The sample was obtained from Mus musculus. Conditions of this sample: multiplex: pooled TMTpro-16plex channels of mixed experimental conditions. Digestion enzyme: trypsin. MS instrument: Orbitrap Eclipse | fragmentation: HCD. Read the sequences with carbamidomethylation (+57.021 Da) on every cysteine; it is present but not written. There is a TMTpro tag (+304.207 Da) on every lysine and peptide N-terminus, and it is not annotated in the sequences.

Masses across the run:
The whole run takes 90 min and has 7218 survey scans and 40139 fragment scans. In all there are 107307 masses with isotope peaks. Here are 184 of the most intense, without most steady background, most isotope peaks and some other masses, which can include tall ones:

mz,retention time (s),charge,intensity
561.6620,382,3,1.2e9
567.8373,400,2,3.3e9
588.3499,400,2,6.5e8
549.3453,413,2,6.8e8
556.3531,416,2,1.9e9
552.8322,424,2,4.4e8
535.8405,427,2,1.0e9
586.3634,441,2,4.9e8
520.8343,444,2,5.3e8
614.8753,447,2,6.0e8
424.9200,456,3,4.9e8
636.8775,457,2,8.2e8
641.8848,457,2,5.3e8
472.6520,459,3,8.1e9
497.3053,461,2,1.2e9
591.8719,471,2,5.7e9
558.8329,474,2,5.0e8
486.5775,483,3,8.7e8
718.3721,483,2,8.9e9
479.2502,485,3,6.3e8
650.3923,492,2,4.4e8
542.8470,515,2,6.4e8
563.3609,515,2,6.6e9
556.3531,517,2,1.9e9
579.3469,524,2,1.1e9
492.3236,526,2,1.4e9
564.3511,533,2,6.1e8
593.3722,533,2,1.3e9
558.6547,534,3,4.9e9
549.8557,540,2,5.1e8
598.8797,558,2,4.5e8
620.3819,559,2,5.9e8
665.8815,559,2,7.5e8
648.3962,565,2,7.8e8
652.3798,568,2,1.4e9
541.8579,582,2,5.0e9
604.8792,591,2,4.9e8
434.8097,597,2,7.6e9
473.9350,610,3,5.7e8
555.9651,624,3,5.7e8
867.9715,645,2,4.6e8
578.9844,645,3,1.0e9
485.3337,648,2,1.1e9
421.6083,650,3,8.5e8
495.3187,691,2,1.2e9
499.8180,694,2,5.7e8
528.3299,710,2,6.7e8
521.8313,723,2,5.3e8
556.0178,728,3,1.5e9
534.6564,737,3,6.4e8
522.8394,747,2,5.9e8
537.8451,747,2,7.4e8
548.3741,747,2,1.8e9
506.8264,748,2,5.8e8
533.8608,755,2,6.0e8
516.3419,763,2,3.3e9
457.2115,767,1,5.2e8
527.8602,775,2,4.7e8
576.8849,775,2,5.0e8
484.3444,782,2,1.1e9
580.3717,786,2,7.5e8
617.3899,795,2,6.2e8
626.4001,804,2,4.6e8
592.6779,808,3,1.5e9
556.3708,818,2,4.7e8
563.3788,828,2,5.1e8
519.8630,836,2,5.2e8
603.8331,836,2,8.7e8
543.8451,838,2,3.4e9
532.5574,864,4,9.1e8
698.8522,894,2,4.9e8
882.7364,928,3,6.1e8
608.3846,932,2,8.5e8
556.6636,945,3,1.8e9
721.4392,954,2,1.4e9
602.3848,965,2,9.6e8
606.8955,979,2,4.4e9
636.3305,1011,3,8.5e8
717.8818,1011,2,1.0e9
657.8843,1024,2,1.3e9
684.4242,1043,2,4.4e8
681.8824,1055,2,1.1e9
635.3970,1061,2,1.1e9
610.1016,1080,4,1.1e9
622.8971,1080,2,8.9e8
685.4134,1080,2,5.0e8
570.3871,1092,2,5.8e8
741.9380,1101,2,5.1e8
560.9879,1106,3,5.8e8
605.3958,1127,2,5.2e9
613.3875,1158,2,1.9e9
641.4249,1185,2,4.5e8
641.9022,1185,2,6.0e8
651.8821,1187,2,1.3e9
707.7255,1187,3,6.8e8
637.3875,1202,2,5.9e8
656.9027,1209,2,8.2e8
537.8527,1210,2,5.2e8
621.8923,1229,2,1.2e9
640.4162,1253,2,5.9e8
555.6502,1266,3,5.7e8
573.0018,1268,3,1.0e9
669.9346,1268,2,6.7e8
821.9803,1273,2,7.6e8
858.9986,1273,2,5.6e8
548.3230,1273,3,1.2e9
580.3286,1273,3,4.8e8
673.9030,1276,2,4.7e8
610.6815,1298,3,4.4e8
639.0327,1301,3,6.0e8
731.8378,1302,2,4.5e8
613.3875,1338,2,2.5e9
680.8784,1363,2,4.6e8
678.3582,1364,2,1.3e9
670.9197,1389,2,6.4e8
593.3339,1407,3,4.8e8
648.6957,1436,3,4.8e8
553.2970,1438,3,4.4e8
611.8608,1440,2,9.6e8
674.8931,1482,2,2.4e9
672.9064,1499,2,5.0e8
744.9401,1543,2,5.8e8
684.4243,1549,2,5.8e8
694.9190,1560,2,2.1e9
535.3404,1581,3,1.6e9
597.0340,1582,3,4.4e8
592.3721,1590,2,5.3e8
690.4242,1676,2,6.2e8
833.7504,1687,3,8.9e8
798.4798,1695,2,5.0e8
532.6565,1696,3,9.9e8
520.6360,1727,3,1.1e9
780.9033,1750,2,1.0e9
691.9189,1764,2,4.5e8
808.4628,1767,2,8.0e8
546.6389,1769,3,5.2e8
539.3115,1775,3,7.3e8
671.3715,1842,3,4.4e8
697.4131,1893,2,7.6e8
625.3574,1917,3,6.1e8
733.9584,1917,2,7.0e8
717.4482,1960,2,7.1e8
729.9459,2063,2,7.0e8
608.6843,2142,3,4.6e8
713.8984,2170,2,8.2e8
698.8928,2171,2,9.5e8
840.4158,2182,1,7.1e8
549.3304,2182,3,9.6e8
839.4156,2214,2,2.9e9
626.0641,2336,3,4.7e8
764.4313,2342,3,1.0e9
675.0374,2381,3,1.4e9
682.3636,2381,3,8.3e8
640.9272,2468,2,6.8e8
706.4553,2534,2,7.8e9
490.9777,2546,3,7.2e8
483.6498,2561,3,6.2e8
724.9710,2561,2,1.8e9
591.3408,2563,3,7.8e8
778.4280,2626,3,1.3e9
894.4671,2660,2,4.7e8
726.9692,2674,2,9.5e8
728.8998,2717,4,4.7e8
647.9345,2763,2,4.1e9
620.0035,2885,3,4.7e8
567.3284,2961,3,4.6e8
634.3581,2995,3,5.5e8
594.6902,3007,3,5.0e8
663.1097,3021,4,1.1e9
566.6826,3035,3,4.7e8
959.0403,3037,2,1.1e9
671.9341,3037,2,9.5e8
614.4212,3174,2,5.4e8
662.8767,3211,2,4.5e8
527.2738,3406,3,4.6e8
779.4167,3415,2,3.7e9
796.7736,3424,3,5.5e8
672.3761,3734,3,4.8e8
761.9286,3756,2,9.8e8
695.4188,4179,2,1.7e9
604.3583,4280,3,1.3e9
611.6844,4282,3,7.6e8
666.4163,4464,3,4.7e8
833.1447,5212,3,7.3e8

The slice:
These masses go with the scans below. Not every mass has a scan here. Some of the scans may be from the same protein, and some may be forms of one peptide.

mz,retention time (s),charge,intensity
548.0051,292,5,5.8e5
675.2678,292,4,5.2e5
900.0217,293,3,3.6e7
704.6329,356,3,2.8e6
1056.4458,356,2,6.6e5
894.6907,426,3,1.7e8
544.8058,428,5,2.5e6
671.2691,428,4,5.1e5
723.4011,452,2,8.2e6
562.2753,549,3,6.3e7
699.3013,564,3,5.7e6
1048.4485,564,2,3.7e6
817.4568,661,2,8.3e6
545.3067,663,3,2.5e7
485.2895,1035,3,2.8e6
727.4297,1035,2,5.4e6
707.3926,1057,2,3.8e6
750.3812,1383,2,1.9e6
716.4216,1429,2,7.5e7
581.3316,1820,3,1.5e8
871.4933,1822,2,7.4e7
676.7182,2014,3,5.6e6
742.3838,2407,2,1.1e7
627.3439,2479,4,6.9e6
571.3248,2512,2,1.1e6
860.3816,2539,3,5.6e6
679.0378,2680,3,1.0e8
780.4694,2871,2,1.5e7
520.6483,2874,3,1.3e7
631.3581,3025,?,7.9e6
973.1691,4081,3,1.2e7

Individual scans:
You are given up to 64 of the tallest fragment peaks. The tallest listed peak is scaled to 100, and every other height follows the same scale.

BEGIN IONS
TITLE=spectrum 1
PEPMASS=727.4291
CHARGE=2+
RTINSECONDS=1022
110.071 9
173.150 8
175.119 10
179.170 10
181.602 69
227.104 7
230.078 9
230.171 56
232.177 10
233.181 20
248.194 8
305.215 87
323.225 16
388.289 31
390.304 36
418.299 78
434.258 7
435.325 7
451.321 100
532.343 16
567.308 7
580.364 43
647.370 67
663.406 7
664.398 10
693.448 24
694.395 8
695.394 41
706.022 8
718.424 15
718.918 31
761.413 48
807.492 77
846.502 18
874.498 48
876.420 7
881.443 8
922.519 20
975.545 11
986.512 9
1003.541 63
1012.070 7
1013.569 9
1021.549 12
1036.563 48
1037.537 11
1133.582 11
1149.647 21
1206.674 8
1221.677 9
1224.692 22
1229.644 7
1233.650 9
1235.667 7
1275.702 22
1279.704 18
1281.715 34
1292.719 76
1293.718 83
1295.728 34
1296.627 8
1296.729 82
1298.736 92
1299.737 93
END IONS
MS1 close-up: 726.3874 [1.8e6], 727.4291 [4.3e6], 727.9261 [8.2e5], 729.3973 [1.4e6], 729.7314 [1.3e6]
Top candidate: LNDNLEK, 0.99
Protein: Chloride intracellular channel protein 1 (Clic1, Q9Z1Q5)
What each peak is: y1 451.321, y2 580.364, y3 693.448, y4 807.492, y5 922.519, y6 1036.563, b1 418.299, b2 532.343, b3 647.370, b4 761.413, b5 874.498, b6 1003.541, b6-NH3 986.512, a1 390.304, a5 846.502, a6 975.545, precursor-H2O(2+) 718.424, precursor-NH3(2+) 718.918, intact tag 305.215

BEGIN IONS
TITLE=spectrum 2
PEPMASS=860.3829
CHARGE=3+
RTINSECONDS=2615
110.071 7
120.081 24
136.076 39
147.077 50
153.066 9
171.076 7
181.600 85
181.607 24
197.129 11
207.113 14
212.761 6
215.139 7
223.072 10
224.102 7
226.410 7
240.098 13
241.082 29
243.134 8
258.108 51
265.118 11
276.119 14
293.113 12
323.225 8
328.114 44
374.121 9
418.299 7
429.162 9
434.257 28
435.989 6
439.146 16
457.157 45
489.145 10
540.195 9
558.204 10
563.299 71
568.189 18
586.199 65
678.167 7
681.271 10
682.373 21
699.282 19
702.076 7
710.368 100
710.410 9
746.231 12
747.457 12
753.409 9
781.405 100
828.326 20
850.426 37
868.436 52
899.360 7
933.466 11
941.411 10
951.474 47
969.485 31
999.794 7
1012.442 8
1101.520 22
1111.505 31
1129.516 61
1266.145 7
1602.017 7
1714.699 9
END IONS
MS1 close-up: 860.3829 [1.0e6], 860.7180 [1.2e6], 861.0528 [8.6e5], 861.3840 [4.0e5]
Top candidate: EEFASTCPDDEEIELAYEQ, 0.99
Protein: Chloride intracellular channel protein 1 (Clic1, Q9Z1Q5)
What each peak is: y1 147.077, y2 276.119, b1 434.257, b2 563.299, b3 710.368, b4 781.405, b5 868.436, b6 969.485, b7 1129.516, b12 1714.699, y2-H2O 258.108, b5-H2O 850.426, b6-H2O 951.474, b7-H2O 1111.505, a3 682.373, a4 753.409, a7 1101.520, EI-CO internal 215.139, EI internal 243.134, YE-CO internal 265.118, YE internal 293.113, PDD internal 328.114, DEE internal 374.121, PDDE internal 457.157, DDEE internal 489.145, PDDEE internal 586.199, PDDEEI internal 699.282, Imm-F 120.081, Imm-Y 136.076

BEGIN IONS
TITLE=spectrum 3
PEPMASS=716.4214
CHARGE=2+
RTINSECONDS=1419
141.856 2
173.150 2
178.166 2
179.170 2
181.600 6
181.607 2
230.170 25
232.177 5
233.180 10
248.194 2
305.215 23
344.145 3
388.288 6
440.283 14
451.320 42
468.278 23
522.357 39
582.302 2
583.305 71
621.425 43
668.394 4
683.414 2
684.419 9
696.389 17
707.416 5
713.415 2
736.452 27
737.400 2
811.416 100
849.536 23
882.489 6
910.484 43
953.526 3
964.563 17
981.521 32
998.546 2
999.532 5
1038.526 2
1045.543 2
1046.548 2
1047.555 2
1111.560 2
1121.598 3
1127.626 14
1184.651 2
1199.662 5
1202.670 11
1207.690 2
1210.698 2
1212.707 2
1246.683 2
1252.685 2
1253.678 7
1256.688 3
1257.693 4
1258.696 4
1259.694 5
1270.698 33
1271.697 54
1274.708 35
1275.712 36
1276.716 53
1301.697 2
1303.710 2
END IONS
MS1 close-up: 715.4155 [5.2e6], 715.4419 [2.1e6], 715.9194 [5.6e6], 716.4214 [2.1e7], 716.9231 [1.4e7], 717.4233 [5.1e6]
Top candidate: YDIDVAK, 0.99
Protein: Large ribosomal subunit protein uL23 (Rpl23a, P62751)
What each peak is: y1 451.320, y2 522.357, y3 621.425, y4 736.452, y5 849.536, y6 964.563, b1 468.278, b2 583.305, b3 696.389, b4 811.416, b5 910.484, b6 981.521, a1 440.283, a3 668.394, a5 882.489, a6 953.526, precursor-H2O(2+) 707.416, DID internal 344.145, intact tag 305.215

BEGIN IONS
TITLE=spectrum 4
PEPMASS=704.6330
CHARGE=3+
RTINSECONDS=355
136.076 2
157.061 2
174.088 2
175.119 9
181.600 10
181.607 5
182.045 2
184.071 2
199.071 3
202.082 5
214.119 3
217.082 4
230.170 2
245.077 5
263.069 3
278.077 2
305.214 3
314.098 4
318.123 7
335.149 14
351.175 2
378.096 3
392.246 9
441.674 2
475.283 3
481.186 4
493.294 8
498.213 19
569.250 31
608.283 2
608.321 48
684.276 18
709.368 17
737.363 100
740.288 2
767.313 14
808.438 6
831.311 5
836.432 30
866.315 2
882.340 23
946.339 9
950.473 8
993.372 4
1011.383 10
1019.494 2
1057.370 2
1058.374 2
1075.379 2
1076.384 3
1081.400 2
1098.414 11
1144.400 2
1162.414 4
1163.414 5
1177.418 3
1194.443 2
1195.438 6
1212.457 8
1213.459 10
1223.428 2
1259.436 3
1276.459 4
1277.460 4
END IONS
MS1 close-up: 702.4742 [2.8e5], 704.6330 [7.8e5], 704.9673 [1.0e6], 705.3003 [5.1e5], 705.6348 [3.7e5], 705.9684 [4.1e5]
Top candidate: STDEVNSEDM[Oxidation]DAYCR, 0.99
Protein: Integrin beta-1 (Itgb1, P09055)
What each peak is: y1 175.119, y2 335.149, y3 498.213, y4 569.250, y5 684.276, y6 831.311, y7 946.339, y8 1075.379, y9 1162.414, y10 1276.459, b1 392.246, b2 493.294, b3 608.321, b4 737.363, b5 836.432, b6 950.473, y2-NH3 318.123, y3-NH3 481.186, y6-CH4SO 767.313, y7-CH4SO 882.340, y8-CH4SO 1011.383, y8-H2O 1057.370, y9-CH4SO 1098.414, y9-H2O 1144.400, y10-CH4SO 1212.457, y10-NH3 1259.436, b2-H2O 475.283, b7-H2O 1019.494, a4 709.368, a5 808.438, NS-CO internal 174.088, NS-H2O internal 184.071, TD-H2O internal 199.071, NS internal 202.082, VN internal 214.119, TD internal 217.082, DE internal 245.077, DM[Oxidation] internal 263.069, DM[Oxidation]D internal 378.096, Imm-Y 136.076, intact tag 305.214, y8-H2O isotope 1058.374, y8 isotope 1076.384, y9 isotope 1163.414, y10-CH4SO isotope 1213.459, y10 isotope 1277.460

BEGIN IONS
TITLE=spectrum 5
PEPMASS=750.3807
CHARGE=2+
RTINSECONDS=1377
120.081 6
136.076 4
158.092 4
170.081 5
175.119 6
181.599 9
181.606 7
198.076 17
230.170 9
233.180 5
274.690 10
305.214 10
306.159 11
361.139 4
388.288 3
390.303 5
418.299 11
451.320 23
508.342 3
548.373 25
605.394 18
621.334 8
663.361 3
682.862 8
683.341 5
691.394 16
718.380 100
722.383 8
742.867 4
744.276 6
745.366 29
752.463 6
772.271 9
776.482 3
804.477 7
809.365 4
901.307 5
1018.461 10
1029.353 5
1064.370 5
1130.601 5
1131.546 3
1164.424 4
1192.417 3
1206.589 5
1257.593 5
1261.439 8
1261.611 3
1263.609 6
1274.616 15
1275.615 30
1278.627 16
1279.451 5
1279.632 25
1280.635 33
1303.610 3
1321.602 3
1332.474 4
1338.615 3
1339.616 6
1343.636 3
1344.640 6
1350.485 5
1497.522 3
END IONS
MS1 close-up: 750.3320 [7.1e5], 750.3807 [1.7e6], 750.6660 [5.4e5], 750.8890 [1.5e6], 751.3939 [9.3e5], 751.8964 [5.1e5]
Top candidate: LGTDLM[Oxidation]NEMR, 0.75 or anything else, 0.25
Protein: Integrin beta-1 (Itgb1, P09055), if the peptide is right
What each peak is: y1 175.119, y2 306.159, y6 809.365, b1 418.299, b4 691.394, b5 804.477, y1-NH3 158.092, y6-CH4SO 745.366, y9-CH4SO 1018.461, b8-CH4SO 1130.601, a1 390.303, a3 548.373, a5 776.482, precursor-CH4SO(2+) 718.380, intact tag 305.214

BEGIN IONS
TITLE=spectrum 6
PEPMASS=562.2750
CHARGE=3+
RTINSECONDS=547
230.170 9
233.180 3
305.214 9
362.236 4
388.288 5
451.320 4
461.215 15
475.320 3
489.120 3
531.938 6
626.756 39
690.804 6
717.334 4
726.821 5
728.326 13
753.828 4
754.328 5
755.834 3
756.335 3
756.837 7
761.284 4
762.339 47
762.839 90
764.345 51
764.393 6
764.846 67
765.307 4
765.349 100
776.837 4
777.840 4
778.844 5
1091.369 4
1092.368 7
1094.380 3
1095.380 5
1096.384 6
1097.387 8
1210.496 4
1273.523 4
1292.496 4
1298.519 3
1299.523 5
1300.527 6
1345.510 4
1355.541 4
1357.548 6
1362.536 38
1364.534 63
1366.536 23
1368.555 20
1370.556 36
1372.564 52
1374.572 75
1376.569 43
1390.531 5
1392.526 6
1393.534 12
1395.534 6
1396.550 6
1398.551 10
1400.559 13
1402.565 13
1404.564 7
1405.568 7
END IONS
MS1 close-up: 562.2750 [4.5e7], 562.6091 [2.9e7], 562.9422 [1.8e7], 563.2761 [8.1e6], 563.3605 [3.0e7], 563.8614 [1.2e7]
Top candidate: no confident match

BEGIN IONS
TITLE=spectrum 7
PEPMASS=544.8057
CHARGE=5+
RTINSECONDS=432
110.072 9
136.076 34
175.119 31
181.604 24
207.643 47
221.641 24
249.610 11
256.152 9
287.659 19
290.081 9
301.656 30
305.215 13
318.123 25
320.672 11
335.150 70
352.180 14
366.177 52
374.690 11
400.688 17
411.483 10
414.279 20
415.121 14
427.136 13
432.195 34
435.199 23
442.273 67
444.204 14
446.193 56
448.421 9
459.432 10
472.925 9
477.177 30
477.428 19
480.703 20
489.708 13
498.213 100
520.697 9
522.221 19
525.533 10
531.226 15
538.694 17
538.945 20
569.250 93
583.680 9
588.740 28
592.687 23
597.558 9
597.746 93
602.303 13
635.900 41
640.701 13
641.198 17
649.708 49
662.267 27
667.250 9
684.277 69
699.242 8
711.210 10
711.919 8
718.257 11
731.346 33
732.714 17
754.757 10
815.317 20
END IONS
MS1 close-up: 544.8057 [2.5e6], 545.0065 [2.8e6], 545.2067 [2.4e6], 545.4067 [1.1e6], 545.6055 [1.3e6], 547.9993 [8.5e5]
Against scan 4, the neutral mass is about 608.11 Da heavier. Shared peaks include scan 4's y1, y2, y3, y4 and y5.
Top candidate: HCECSTDEVNSEDMDAYCR and a calcium ion in place of two protons (+37.947 Da), position not fixed by the fragments, 0.90
Protein: Integrin beta-1 (Itgb1, P09055)
What each peak is: y1 175.119, y2 335.150, y3 498.213, y3(2+) 249.610, y4 569.250, y5 684.277, y6 815.317, y9(2+) 592.687, y10(2+) 649.708, y11(2+) 699.242, b1 442.273, b1(2+) 221.641, b2 602.303, b2(2+) 301.656, b3 731.346, b3(2+) 366.177, b4(2+) 446.193, b5(2+) 489.708, b7(2+) 597.746, b8(2+) 662.267, y2-NH3 318.123, y5-NH3 667.250, y9-H2O(2+) 583.680, y10-H2O(2+) 640.701, y10-NH3(2+) 641.198, y12-H2O(2+) 754.757, b5-H2O(2+) 480.703, b6-H2O(2+) 531.226, b7-H2O(2+) 588.740, a1 414.279, CE internal 290.081, Imm-H 110.072, Imm-Y 136.076, intact tag 305.215

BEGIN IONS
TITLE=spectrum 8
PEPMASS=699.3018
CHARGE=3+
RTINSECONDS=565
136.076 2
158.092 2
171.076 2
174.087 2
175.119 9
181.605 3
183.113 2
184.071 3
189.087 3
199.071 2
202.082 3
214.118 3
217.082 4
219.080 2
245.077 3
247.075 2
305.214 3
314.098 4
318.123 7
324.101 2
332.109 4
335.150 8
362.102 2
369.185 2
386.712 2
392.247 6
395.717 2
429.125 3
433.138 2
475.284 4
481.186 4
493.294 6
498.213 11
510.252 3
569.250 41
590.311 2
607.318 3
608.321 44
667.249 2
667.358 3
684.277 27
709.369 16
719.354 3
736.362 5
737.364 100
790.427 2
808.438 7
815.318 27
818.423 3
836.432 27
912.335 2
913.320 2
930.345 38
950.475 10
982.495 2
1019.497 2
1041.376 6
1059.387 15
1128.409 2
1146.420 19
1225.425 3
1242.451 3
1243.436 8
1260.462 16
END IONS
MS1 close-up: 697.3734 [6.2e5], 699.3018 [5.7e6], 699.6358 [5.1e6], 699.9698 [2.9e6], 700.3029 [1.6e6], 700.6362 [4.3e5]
Compared with scan 4, this peptide measures about 15.99 Da lighter. The peaks in common include scan 4's b4, b5, b6, y1, y2, y3, y4 and y5. Moved by the same mass: scan 4's y6 to 815.318, y7 to 930.345, y8 to 1059.387, y9 to 1146.420, y10 to 1260.462.
Top candidate: STDEVNSEDMDAYCR, 0.99
Protein: Integrin beta-1 (Itgb1, P09055)
What each peak is: y1 175.119, y2 335.150, y3 498.213, y4 569.250, y5 684.277, y6 815.318, y7 930.345, y8 1059.387, y9 1146.420, y10 1260.462, b1 392.247, b2 493.294, b3 608.321, b4 737.364, b5 836.432, b6 950.475, y1-NH3 158.092, y2-NH3 318.123, y3-NH3 481.186, y5-NH3 667.249, y7-H2O 912.335, y7-NH3 913.320, y8-H2O 1041.376, y9-H2O 1128.409, y10-H2O 1242.451, y10-NH3 1243.436, b2-H2O 475.284, b3-H2O 590.311, b4-H2O 719.354, b5-H2O 818.423, b7-H2O 1019.497, a4 709.369, a5 808.438, NS-CO internal 174.087, NS-H2O internal 184.071, TD-CO internal 189.087, TD-H2O internal 199.071, NS internal 202.082, VN internal 214.118, TD internal 217.082, DM-CO internal 219.080, DE internal 245.077, DM internal 247.075, SED-H2O internal 314.098, YC internal 324.101, SED internal 332.109, DMD internal 362.102, DMDA internal 433.138, Imm-Y 136.076, intact tag 305.214

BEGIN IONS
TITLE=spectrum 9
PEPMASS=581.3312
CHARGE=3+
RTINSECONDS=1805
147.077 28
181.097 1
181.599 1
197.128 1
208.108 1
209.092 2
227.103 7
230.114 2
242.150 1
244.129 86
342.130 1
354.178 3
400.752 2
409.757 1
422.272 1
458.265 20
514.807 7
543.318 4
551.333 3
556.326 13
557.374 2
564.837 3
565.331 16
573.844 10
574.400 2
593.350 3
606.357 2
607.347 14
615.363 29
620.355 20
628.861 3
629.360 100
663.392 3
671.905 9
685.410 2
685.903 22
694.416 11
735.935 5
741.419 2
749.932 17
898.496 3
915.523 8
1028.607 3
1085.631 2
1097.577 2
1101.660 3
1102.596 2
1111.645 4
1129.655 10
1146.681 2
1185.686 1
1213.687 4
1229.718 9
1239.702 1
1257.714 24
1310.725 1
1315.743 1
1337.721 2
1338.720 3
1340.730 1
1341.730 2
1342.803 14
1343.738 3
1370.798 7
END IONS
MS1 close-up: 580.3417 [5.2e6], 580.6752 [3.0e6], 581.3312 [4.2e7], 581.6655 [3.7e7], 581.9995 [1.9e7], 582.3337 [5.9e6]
Top candidate: LRPEDITQIQPQ, 0.99
Protein: Integrin beta-1 (Itgb1, P09055)
What each peak is: y1 147.077, y2 244.129, b2 574.400, b4(2+) 400.752, b5 915.523, b5(2+) 458.265, b6 1028.607, b6(2+) 514.807, b7 1129.655, b7(2+) 565.331, b8 1257.714, b8(2+) 629.360, b9 1370.798, b9(2+) 685.903, b10(2+) 749.932, y2-NH3 227.103, y3-H2O 354.178, b2-NH3 557.374, b5-NH3 898.496, b7-H2O 1111.645, b7-H2O(2+) 556.326, b8-H2O 1239.702, b8-H2O(2+) 620.355, b10-NH3(2+) 741.419, a7 1101.660, a8 1229.718, a9 1342.803, TQ internal 230.114, QI internal 242.150, PED internal 342.130

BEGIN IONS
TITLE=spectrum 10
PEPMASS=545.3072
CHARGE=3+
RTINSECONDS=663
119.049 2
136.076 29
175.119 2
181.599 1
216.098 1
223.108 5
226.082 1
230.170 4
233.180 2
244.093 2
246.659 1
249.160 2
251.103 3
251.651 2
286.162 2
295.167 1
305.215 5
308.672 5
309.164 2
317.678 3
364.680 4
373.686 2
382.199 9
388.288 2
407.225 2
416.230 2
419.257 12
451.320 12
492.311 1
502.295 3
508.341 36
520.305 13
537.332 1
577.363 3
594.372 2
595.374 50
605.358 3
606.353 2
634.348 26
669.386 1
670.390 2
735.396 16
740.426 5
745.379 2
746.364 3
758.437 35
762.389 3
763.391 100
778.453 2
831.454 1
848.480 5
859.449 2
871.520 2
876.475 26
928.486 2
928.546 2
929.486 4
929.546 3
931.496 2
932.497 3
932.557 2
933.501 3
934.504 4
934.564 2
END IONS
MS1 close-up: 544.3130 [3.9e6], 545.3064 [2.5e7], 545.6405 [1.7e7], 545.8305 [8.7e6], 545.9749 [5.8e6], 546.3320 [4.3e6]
Top candidate: NTNEIYSGK, 0.99
Protein: Integrin beta-1 (Itgb1, P09055)
What each peak is: y1 451.320, y2 508.341, y3 595.374, y4 758.437, y5 871.520, b1 419.257, b2 520.305, b3 634.348, b4 763.391, b5 876.475, y3-H2O 577.363, y4-H2O 740.426, b2-H2O 502.295, b4-H2O 745.379, b4-NH3 746.364, b5-NH3 859.449, a2 492.311, a3 606.353, a4 735.396, a5 848.480, TN internal 216.098, YS-CO internal 223.108, NE-H2O internal 226.082, NE internal 244.093, YS internal 251.103, Imm-Y 136.076, intact tag 305.215

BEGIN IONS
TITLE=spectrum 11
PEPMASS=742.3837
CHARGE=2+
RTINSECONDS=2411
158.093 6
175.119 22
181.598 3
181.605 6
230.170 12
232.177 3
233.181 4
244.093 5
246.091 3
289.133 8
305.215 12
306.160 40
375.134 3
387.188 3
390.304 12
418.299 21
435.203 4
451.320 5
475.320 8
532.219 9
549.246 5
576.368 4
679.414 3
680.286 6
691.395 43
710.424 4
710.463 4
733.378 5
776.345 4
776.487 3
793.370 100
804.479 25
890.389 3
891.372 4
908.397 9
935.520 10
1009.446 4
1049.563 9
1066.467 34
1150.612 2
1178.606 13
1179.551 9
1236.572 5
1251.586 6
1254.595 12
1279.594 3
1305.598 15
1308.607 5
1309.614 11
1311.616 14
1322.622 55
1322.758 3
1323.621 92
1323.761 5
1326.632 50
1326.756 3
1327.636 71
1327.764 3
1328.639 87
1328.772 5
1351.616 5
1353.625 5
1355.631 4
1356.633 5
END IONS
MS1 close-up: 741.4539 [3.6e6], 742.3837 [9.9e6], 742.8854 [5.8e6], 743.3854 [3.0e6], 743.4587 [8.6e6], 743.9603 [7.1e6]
Top candidate: LGTDLMNEMR, 0.99
Protein: Integrin beta-1 (Itgb1, P09055)
What each peak is: y1 175.119, y2 306.160, y3 435.203, y4 549.246, y5 680.286, y6 793.370, y7 908.397, y8 1009.446, y9 1066.467, b1 418.299, b2 475.320, b3 576.368, b4 691.395, b5 804.479, b6 935.520, b7 1049.563, b8 1178.606, y1-NH3 158.093, y2-NH3 289.133, y4-NH3 532.219, y6-NH3 776.345, y7-H2O 890.389, y7-NH3 891.372, a1 390.304, a5 776.487, a8 1150.612, precursor-H2O(2+) 733.378, NE internal 244.093, MN internal 246.091, MNE internal 375.134, GTDL internal 387.188, intact tag 305.215

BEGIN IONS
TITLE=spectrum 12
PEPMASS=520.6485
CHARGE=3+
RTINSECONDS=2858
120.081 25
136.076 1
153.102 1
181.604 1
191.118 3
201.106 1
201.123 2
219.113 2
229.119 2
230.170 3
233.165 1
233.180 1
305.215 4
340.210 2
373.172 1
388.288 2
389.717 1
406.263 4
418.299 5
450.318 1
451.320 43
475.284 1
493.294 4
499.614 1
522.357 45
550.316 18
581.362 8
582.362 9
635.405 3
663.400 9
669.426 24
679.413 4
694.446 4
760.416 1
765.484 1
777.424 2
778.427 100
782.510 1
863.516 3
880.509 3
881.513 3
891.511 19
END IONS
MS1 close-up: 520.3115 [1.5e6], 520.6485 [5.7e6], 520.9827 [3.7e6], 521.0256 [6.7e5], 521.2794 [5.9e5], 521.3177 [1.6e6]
Top candidate: TSGLDIFAK, 0.99
Protein: Chloride intracellular channel protein 1 (Clic1, Q9Z1Q5)
What each peak is: y1 451.320, y2 522.357, y3 669.426, y4 782.510, b1 406.263, b2 493.294, b3 550.316, b4 663.400, b5 778.427, b6 891.511, y4-NH3 765.484, y5-NH3 880.509, b2-H2O 475.284, b5-H2O 760.416, a4 635.405, a6 863.516, FA-CO internal 191.118, LD-CO internal 201.123, FA internal 219.113, LD internal 229.119, SGLD internal 373.172, Imm-F 120.081, intact tag 305.215

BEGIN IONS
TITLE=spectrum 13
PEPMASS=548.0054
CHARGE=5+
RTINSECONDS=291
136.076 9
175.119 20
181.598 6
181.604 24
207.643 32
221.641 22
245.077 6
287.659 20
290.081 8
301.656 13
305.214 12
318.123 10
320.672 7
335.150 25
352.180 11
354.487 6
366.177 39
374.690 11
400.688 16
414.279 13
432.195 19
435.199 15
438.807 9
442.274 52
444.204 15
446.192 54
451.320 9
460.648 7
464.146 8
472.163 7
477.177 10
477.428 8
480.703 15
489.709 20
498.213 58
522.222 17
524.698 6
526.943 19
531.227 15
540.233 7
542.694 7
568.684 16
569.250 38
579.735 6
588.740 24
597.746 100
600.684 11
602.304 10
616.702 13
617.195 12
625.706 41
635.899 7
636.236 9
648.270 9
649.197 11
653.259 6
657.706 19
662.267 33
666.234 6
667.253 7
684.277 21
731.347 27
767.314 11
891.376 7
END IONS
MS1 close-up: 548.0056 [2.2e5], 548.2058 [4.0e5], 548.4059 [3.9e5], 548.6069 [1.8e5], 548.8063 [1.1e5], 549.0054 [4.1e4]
Relative to scan 7, this peptide measures about 16.00 Da heavier. The peaks in common include that scan's b5(2+), b7(2+), b8(2+), y1, y2, y3, y4 and y5. Moved by the same mass, divided by the ion's charge: that scan's y9(2+) to 600.684, y10(2+) to 657.706.
Top candidate: HCECSTDEVNSEDM[Oxidation]DAYCR + a calcium ion in place of two protons (+37.947 Da) (site open), 0.90
Protein: Integrin beta-1 (Itgb1, P09055)
What each peak is: y1 175.119, y2 335.150, y3 498.213, y4 569.250, y5 684.277, y9(2+) 600.684, y10(2+) 657.706, b1 442.274, b1(2+) 221.641, b2 602.304, b2(2+) 301.656, b3 731.347, b3(2+) 366.177, b4 891.376, b4(2+) 446.192, b5(2+) 489.709, b6(2+) 540.233, b7(2+) 597.746, b8(2+) 662.267, y2-NH3 318.123, y5-NH3 667.253, y6-CH4SO 767.314, y9-CH4SO(2+) 568.684, y10-CH4SO(2+) 625.706, y10-NH3(2+) 649.197, b5-H2O(2+) 480.703, b6-H2O(2+) 531.227, b7-H2O(2+) 588.740, b8-H2O(2+) 653.259, a1 414.279, DE internal 245.077, CE internal 290.081, CSTD internal 464.146, Imm-Y 136.076, intact tag 305.214

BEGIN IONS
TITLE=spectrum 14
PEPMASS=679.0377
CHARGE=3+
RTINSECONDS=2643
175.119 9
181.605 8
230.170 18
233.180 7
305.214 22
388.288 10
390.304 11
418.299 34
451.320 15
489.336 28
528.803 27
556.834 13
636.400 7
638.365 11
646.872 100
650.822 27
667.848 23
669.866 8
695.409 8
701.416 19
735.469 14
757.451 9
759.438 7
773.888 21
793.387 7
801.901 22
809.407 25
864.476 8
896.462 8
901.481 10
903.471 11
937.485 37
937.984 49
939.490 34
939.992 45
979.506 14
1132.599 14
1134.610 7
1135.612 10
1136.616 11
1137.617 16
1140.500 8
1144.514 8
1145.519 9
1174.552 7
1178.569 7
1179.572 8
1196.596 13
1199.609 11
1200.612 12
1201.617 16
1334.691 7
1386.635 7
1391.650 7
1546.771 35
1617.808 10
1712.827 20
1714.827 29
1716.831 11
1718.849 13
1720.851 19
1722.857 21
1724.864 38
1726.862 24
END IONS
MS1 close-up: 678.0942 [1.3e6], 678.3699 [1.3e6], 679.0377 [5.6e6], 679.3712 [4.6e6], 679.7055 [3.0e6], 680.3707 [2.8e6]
Top candidate: LAPDYDALDVANK with a sodium ion in place of a proton (+21.982 Da); the site is not settled, 0.90
Protein: Large ribosomal subunit protein uL23 (Rpl23a, P62751)
What each peak is: y1 451.320, y3 636.400, y4 735.469, y7(2+) 528.803, y9 1334.691, y9(2+) 667.848, y11 1546.771, y11(2+) 773.888, y12 1617.808, y12(2+) 809.407, b1 418.299, b2 489.336, b4 701.416, b5 864.476, b6 979.506, a1 390.304, intact tag 305.214

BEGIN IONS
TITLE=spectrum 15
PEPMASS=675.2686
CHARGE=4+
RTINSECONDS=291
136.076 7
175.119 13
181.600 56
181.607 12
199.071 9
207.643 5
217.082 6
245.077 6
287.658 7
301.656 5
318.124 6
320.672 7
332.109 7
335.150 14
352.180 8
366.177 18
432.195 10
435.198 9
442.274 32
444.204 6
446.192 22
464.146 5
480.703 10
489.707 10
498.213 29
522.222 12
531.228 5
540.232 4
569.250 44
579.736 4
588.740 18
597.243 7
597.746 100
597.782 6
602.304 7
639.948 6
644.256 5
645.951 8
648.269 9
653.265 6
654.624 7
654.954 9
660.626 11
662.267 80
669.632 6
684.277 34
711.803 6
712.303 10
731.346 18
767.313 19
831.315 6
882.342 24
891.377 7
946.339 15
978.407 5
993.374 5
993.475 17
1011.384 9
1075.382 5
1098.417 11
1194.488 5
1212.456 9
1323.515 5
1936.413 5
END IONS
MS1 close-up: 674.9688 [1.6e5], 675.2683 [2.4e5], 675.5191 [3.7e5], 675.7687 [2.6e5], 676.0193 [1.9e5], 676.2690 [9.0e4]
Against scan 13, the neutral mass is about 37.95 Da lighter. Shared peaks include that scan's b6(2+), b7(2+), b8(2+), y1, y2, y3, y4 and y5.
Top candidate: HCECSTDEVNSEDM[Oxidation]DAYCR, 0.99
Protein: Integrin beta-1 (Itgb1, P09055)
What each peak is: y1 175.119, y2 335.150, y3 498.213, y4 569.250, y5 684.277, y6 831.315, y7 946.339, y8 1075.382, b1 442.274, b2 602.304, b2(2+) 301.656, b3 731.346, b3(2+) 366.177, b4 891.377, b4(2+) 446.192, b5 978.407, b5(2+) 489.707, b6(2+) 540.232, b7 1194.488, b7(2+) 597.746, b8(2+) 662.267, b9(2+) 711.803, y2-NH3 318.124, y6-CH4SO 767.313, y7-CH4SO 882.342, y8-CH4SO 1011.384, y9-CH4SO 1098.417, y10-CH4SO 1212.456, b5-H2O(2+) 480.703, b6-H2O(2+) 531.228, b7-H2O(2+) 588.740, b8-H2O(2+) 653.265, TD-H2O internal 199.071, TD internal 217.082, DE internal 245.077, SED internal 332.109, CSTD internal 464.146, Imm-Y 136.076, b9(2+) isotope 712.303

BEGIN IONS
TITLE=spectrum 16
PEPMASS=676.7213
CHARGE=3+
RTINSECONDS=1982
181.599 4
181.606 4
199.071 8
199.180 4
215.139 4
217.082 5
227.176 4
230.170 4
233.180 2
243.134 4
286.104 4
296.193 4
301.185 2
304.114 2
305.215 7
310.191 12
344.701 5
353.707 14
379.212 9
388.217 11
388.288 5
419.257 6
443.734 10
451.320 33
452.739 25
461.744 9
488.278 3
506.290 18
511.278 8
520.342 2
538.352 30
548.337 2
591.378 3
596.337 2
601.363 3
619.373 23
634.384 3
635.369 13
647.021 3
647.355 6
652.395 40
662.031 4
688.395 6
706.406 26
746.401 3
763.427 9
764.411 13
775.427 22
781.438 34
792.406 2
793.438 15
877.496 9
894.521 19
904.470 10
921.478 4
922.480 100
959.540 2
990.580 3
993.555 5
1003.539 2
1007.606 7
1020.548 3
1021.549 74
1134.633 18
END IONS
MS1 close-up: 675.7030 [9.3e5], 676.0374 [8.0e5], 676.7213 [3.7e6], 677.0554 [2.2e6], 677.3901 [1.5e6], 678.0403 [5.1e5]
Top candidate: NSLSSEVILENSK, 0.99
Protein: Integrin beta-1 (Itgb1, P09055)
What each peak is: y1 451.320, y2 538.352, y3 652.395, y4 781.438, y5 894.521, y6 1007.606, b1 419.257, b2 506.290, b3 619.373, b4 706.406, b5 793.438, b6 922.480, b7 1021.549, b8 1134.633, y2-H2O 520.342, y3-H2O 634.384, y3-NH3 635.369, y4-H2O 763.427, y4-NH3 764.411, y5-NH3 877.496, y6-NH3 990.580, b2-H2O 488.278, b3-H2O 601.363, b4-H2O 688.395, b5-H2O 775.427, b6-H2O 904.470, b7-H2O 1003.539, a3 591.378, a7 993.555, SE-H2O internal 199.071, IL-CO internal 199.180, LE-CO internal 215.139, SE internal 217.082, IL internal 227.176, LE internal 243.134, SSE-H2O internal 286.104, SSE internal 304.114, intact tag 305.215

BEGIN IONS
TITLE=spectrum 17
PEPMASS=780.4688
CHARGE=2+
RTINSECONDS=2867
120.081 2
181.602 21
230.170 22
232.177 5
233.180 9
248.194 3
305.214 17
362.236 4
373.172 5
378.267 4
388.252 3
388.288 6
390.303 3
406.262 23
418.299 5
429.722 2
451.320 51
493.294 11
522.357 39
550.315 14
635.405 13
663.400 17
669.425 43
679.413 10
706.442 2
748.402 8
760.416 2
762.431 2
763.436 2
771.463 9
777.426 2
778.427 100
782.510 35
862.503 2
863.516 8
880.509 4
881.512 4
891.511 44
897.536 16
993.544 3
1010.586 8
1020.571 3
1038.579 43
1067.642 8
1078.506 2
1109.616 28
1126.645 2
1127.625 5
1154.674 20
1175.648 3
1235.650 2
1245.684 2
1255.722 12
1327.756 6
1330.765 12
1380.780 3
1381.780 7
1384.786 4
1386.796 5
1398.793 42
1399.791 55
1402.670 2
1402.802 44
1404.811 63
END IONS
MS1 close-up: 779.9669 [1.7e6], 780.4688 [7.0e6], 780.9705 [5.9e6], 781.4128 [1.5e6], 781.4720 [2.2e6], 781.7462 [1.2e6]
The same neutral mass as scan 12, in a different charge state and at about the same time. The peaks in common include that scan's b3, b4, b5, b6, y1, y2, y3 and y4.
Top candidate: TSGLDIFAK, 0.99
Protein: Chloride intracellular channel protein 1 (Clic1, Q9Z1Q5)
What each peak is: y1 451.320, y2 522.357, y3 669.425, y4 782.510, y5 897.536, y7 1067.642, y8 1154.674, b1 406.262, b2 493.294, b3 550.315, b4 663.400, b5 778.427, b6 891.511, b7 1038.579, b8 1109.616, y5-NH3 880.509, b5-H2O 760.416, b7-H2O 1020.571, a1 378.267, a4 635.405, a6 863.516, a7 1010.586, precursor-H2O(2+) 771.463, SGLD internal 373.172, Imm-F 120.081, intact tag 305.214, y5-NH3 isotope 881.512

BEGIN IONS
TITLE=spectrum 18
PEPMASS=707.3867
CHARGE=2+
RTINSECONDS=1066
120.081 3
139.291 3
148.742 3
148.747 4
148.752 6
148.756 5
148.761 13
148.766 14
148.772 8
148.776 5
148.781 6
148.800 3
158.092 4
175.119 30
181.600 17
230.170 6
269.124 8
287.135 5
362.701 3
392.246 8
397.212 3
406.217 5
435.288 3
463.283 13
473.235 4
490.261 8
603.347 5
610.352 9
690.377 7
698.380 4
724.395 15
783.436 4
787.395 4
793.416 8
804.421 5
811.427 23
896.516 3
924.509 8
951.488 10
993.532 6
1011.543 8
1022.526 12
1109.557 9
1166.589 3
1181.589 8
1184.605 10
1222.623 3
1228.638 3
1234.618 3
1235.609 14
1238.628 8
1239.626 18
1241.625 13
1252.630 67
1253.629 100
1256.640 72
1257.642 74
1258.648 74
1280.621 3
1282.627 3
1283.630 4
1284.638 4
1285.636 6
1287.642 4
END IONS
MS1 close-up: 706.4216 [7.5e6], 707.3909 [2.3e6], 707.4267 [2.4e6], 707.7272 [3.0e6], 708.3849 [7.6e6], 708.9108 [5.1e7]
Top candidate: SAFNSISVER, 0.99
Protein: Oxysterol-binding protein-related protein 3 (Osbpl3, Q9DBS9)
What each peak is: y1 175.119, y4 490.261, y5 603.347, y6 690.377, y7 804.421, y8 951.488, y9 1022.526, b1 392.246, b2 463.283, b3 610.352, b4 724.395, b5 811.427, b6 924.509, b7 1011.543, y1-NH3 158.092, y2-NH3 287.135, y4-NH3 473.235, y7-NH3 787.395, b5-H2O 793.416, b7-H2O 993.532, b9-NH3 1222.623, a2 435.288, a5 783.436, a6 896.516, precursor-H2O(2+) 698.380, Imm-F 120.081

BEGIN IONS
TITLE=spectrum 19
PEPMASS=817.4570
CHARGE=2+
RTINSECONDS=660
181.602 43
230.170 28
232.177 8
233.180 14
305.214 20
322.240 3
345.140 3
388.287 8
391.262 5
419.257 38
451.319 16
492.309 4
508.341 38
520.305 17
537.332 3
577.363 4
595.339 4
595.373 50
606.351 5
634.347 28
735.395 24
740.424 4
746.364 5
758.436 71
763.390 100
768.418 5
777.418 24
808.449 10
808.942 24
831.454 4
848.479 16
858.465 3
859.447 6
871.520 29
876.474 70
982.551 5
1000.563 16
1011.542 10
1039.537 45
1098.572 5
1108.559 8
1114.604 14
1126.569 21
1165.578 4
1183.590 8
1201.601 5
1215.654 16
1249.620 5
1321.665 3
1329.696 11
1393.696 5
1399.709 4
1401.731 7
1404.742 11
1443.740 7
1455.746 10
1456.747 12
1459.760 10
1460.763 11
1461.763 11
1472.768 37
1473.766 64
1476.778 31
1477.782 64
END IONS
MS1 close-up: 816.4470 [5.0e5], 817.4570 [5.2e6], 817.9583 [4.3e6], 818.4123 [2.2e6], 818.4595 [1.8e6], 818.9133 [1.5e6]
Same neutral mass as scan 10, in a different charge state and at about the same time. Shared peaks include that scan's b3, b4, b5, y1, y2, y3, y4 and y5.
Top candidate: NTNEIYSGK, 0.99
Protein: Integrin beta-1 (Itgb1, P09055)
What each peak is: y1 451.319, y2 508.341, y3 595.373, y4 758.436, y5 871.520, y6 1000.563, y7 1114.604, y8 1215.654, b1 419.257, b2 520.305, b3 634.347, b4 763.390, b5 876.474, b6 1039.537, b7 1126.569, b8 1183.590, y3-H2O 577.363, y4-H2O 740.424, y6-H2O 982.551, b4-NH3 746.364, b5-H2O 858.465, b5-NH3 859.447, b7-H2O 1108.559, b8-H2O 1165.578, a1 391.262, a2 492.309, a3 606.351, a4 735.395, a5 848.479, a6 1011.542, a7 1098.572, precursor-H2O(2+) 808.449, precursor-NH3(2+) 808.942, TNE internal 345.140, intact tag 305.214

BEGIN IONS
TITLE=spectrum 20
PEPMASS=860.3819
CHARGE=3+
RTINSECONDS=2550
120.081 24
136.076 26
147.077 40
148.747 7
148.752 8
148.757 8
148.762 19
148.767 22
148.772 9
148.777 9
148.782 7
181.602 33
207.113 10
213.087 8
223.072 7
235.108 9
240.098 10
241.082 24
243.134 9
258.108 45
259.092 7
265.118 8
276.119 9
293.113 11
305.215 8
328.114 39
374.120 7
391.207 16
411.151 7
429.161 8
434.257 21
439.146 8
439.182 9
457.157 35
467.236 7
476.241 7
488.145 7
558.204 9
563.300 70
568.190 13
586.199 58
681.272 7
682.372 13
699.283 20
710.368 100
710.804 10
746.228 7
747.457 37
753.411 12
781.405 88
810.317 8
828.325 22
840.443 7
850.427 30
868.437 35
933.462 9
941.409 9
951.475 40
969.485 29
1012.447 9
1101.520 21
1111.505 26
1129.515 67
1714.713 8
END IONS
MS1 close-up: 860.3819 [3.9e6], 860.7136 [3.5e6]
The same precursor as scan 2. The peaks in common include scan 2's b3, b4, b5, b6, b7, b12, y1 and y2.
Top candidate: EEFASTCPDDEEIELAYEQ, 0.99
Protein: Chloride intracellular channel protein 1 (Clic1, Q9Z1Q5)
What each peak is: y1 147.077, y2 276.119, y3 439.182, b1 434.257, b2 563.300, b3 710.368, b4 781.405, b5 868.437, b6 969.485, b7 1129.515, b12 1714.713, y2-H2O 258.108, y2-NH3 259.092, b5-H2O 850.427, b6-H2O 951.475, b7-H2O 1111.505, a3 682.372, a4 753.411, a5 840.443, a7 1101.520, AY-CO internal 207.113, PD internal 213.087, AY internal 235.108, EI internal 243.134, YE-CO internal 265.118, YE internal 293.113, PDD internal 328.114, DEE internal 374.120, PDDE internal 457.157, CPDD internal 488.145, PDDEE internal 586.199, PDDEEI internal 699.283, Imm-F 120.081, Imm-Y 136.076, intact tag 305.215

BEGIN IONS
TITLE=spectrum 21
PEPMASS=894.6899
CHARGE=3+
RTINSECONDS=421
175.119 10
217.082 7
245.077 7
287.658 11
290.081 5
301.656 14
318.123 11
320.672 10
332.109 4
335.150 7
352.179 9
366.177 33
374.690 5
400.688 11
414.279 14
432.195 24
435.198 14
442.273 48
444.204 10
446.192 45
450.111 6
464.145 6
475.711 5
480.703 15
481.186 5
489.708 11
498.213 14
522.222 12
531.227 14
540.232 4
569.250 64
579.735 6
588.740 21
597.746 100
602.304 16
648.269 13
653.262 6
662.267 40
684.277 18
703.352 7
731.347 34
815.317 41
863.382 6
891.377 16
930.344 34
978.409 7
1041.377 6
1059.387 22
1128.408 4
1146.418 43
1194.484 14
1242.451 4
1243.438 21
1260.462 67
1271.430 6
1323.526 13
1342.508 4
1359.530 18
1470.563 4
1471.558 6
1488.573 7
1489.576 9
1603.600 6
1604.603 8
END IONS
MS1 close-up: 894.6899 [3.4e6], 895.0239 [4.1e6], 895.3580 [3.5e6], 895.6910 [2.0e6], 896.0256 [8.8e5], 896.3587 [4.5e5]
Relative to scan 15, this peptide measures about 16.00 Da lighter. The peaks in common include that scan's b7, b7(2+), b8(2+), y1, y2, y3, y4 and y5. Shifted by that mass: that scan's y6 to 815.317, y7 to 930.344, y8 to 1059.387.
Top candidate: HCECSTDEVNSEDMDAYCR, 0.99
Protein: Integrin beta-1 (Itgb1, P09055)
What each peak is: y1 175.119, y2 335.150, y3 498.213, y4 569.250, y5 684.277, y6 815.317, y7 930.344, y8 1059.387, y9 1146.418, y10 1260.462, y11 1359.530, y12 1488.573, y13 1603.600, b1 442.273, b2 602.304, b2(2+) 301.656, b3 731.347, b3(2+) 366.177, b4 891.377, b4(2+) 446.192, b5 978.409, b5(2+) 489.708, b6(2+) 540.232, b7 1194.484, b7(2+) 597.746, b8 1323.526, b8(2+) 662.267, y2-NH3 318.123, y3-NH3 481.186, y8-H2O 1041.377, y9-H2O 1128.408, y10-H2O 1242.451, y10-NH3 1243.438, y11-NH3 1342.508, y12-H2O 1470.563, y12-NH3 1471.558, b5-H2O(2+) 480.703, b6-H2O(2+) 531.227, b7-H2O(2+) 588.740, b8-H2O(2+) 653.262, a1 414.279, a3 703.352, a4 863.382, TD internal 217.082, DE internal 245.077, CE internal 290.081, SED internal 332.109, CEC internal 450.111, CSTD internal 464.145, y12 isotope 1489.576, y13 isotope 1604.603

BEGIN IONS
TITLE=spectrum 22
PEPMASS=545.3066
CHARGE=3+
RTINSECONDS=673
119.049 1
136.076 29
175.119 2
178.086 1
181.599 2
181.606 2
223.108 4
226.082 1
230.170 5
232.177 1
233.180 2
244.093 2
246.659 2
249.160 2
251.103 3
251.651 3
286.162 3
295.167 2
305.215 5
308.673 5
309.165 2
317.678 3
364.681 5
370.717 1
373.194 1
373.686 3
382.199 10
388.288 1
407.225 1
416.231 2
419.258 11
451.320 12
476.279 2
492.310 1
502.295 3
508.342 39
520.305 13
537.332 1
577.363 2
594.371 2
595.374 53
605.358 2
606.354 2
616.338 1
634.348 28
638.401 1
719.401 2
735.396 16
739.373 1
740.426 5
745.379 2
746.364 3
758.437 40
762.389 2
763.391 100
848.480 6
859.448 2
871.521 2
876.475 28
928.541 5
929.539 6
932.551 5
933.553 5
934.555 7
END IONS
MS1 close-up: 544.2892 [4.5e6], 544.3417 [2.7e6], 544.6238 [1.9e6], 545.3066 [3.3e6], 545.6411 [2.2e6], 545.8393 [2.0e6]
The same neutral mass as scan 19, at another charge and at about the same time. The peaks in common include scan 19's b3, b4, b5, y1, y2, y3, y4 and y5.
Top candidate: NTNEIYSGK, 0.99
Protein: Integrin beta-1 (Itgb1, P09055)
What each peak is: y1 451.320, y2 508.342, y3 595.374, y4 758.437, y5 871.521, b1 419.258, b2 520.305, b3 634.348, b4 763.391, b5 876.475, y3-H2O 577.363, y4-H2O 740.426, y4-H2O(2+) 370.717, b2-H2O 502.295, b3-H2O 616.338, b4-H2O 745.379, b4-NH3 746.364, b5-NH3 859.448, a2 492.310, a3 606.354, a4 735.396, a5 848.480, YS-CO internal 223.108, NE-H2O internal 226.082, NE internal 244.093, YS internal 251.103, Imm-Y 136.076, intact tag 305.215

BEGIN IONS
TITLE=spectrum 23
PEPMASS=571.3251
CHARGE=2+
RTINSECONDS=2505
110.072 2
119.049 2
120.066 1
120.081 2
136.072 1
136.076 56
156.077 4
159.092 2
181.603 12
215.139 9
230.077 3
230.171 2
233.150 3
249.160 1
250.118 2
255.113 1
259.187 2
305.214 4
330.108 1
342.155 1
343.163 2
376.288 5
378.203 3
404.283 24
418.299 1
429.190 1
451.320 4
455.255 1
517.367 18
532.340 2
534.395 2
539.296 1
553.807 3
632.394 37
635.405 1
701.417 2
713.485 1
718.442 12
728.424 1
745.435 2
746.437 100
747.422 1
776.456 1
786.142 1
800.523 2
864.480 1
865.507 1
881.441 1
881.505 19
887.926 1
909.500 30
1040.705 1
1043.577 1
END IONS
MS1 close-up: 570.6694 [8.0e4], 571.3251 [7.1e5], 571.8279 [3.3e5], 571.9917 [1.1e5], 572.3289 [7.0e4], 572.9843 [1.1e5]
Top candidate: VLDNYLT, 0.99
Protein: Chloride intracellular channel protein 1 (Clic1, Q9Z1Q5)
What each peak is: y1 120.066, y2 233.150, b1 404.283, b2 517.367, b3 632.394, b4 746.437, b5 909.500, y2-H2O 215.139, y3-H2O 378.203, b4-H2O 728.424, a1 376.288, a4 718.442, a5 881.505, DN internal 230.077, LDN internal 343.163, Imm-Y 136.076, intact tag 305.214

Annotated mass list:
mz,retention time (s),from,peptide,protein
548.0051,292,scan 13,HCECSTDEVNSEDM[Oxidation]DAYCR + a calcium ion in place of two protons (+37.947 Da) (site open),Itgb1
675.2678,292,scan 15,HCECSTDEVNSEDM[Oxidation]DAYCR,Itgb1
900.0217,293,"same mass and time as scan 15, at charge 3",HCECSTDEVNSEDM[Oxidation]DAYCR,Itgb1
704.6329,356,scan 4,STDEVNSEDM[Oxidation]DAYCR,Itgb1
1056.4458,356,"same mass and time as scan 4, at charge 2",STDEVNSEDM[Oxidation]DAYCR,Itgb1
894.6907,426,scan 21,HCECSTDEVNSEDMDAYCR,Itgb1
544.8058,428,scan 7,HCECSTDEVNSEDMDAYCR + a calcium ion in place of two protons (+37.947 Da) (site open),Itgb1
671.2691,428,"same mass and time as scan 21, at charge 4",HCECSTDEVNSEDMDAYCR,Itgb1
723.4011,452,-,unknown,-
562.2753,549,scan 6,unknown,-
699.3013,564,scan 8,STDEVNSEDMDAYCR,Itgb1
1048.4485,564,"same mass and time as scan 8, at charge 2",STDEVNSEDMDAYCR,Itgb1
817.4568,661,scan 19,NTNEIYSGK,Itgb1
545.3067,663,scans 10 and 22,NTNEIYSGK,Itgb1
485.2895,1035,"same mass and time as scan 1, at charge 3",LNDNLEK,Clic1
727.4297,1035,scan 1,LNDNLEK,Clic1
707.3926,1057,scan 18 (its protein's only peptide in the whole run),SAFNSISVER,Osbpl3 (rests on one peptide)
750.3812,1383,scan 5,LGTDLM[Oxidation]NEMR (uncertain),"Itgb1, if the peptide is right"
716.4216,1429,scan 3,YDIDVAK,Rpl23a
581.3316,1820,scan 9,LRPEDITQIQPQ,Itgb1
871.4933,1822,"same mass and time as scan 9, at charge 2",LRPEDITQIQPQ,Itgb1
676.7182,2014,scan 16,NSLSSEVILENSK,Itgb1
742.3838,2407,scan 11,LGTDLMNEMR,Itgb1
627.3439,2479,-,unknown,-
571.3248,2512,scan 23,VLDNYLT,Clic1
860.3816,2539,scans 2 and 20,EEFASTCPDDEEIELAYEQ,Clic1
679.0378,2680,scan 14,LAPDYDALDVANK with a sodium ion in place of a proton (+21.982 Da); the site is not settled,Rpl23a
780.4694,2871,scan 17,TSGLDIFAK,Clic1
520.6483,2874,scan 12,TSGLDIFAK,Clic1
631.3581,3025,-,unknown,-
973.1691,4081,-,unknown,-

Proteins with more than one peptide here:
- Scans 1, 2, 12, 17, 20 and 23: 4 peptides of Chloride intracellular channel protein 1 (Clic1, Q9Z1Q5). These scans cover residues 105-113, 125-131, 139-145 and 217-235 of its 241 residues.
- Scans 3 and 14: 2 peptides of Large ribosomal subunit protein uL23 (Rpl23a, P62751). These scans cover residues 117-123 and 140-152 of its 156 residues.
- Scans 4, 7, 8, 9, 10, 11, 13, 15, 16, 19, 21 and 22: 6 peptides of Integrin beta-1 (Itgb1, P09055). These scans cover residues 106-117, 165-174, 376-388, 499-517 and 543-551 of its 798 residues. Scan 5 may belong here too.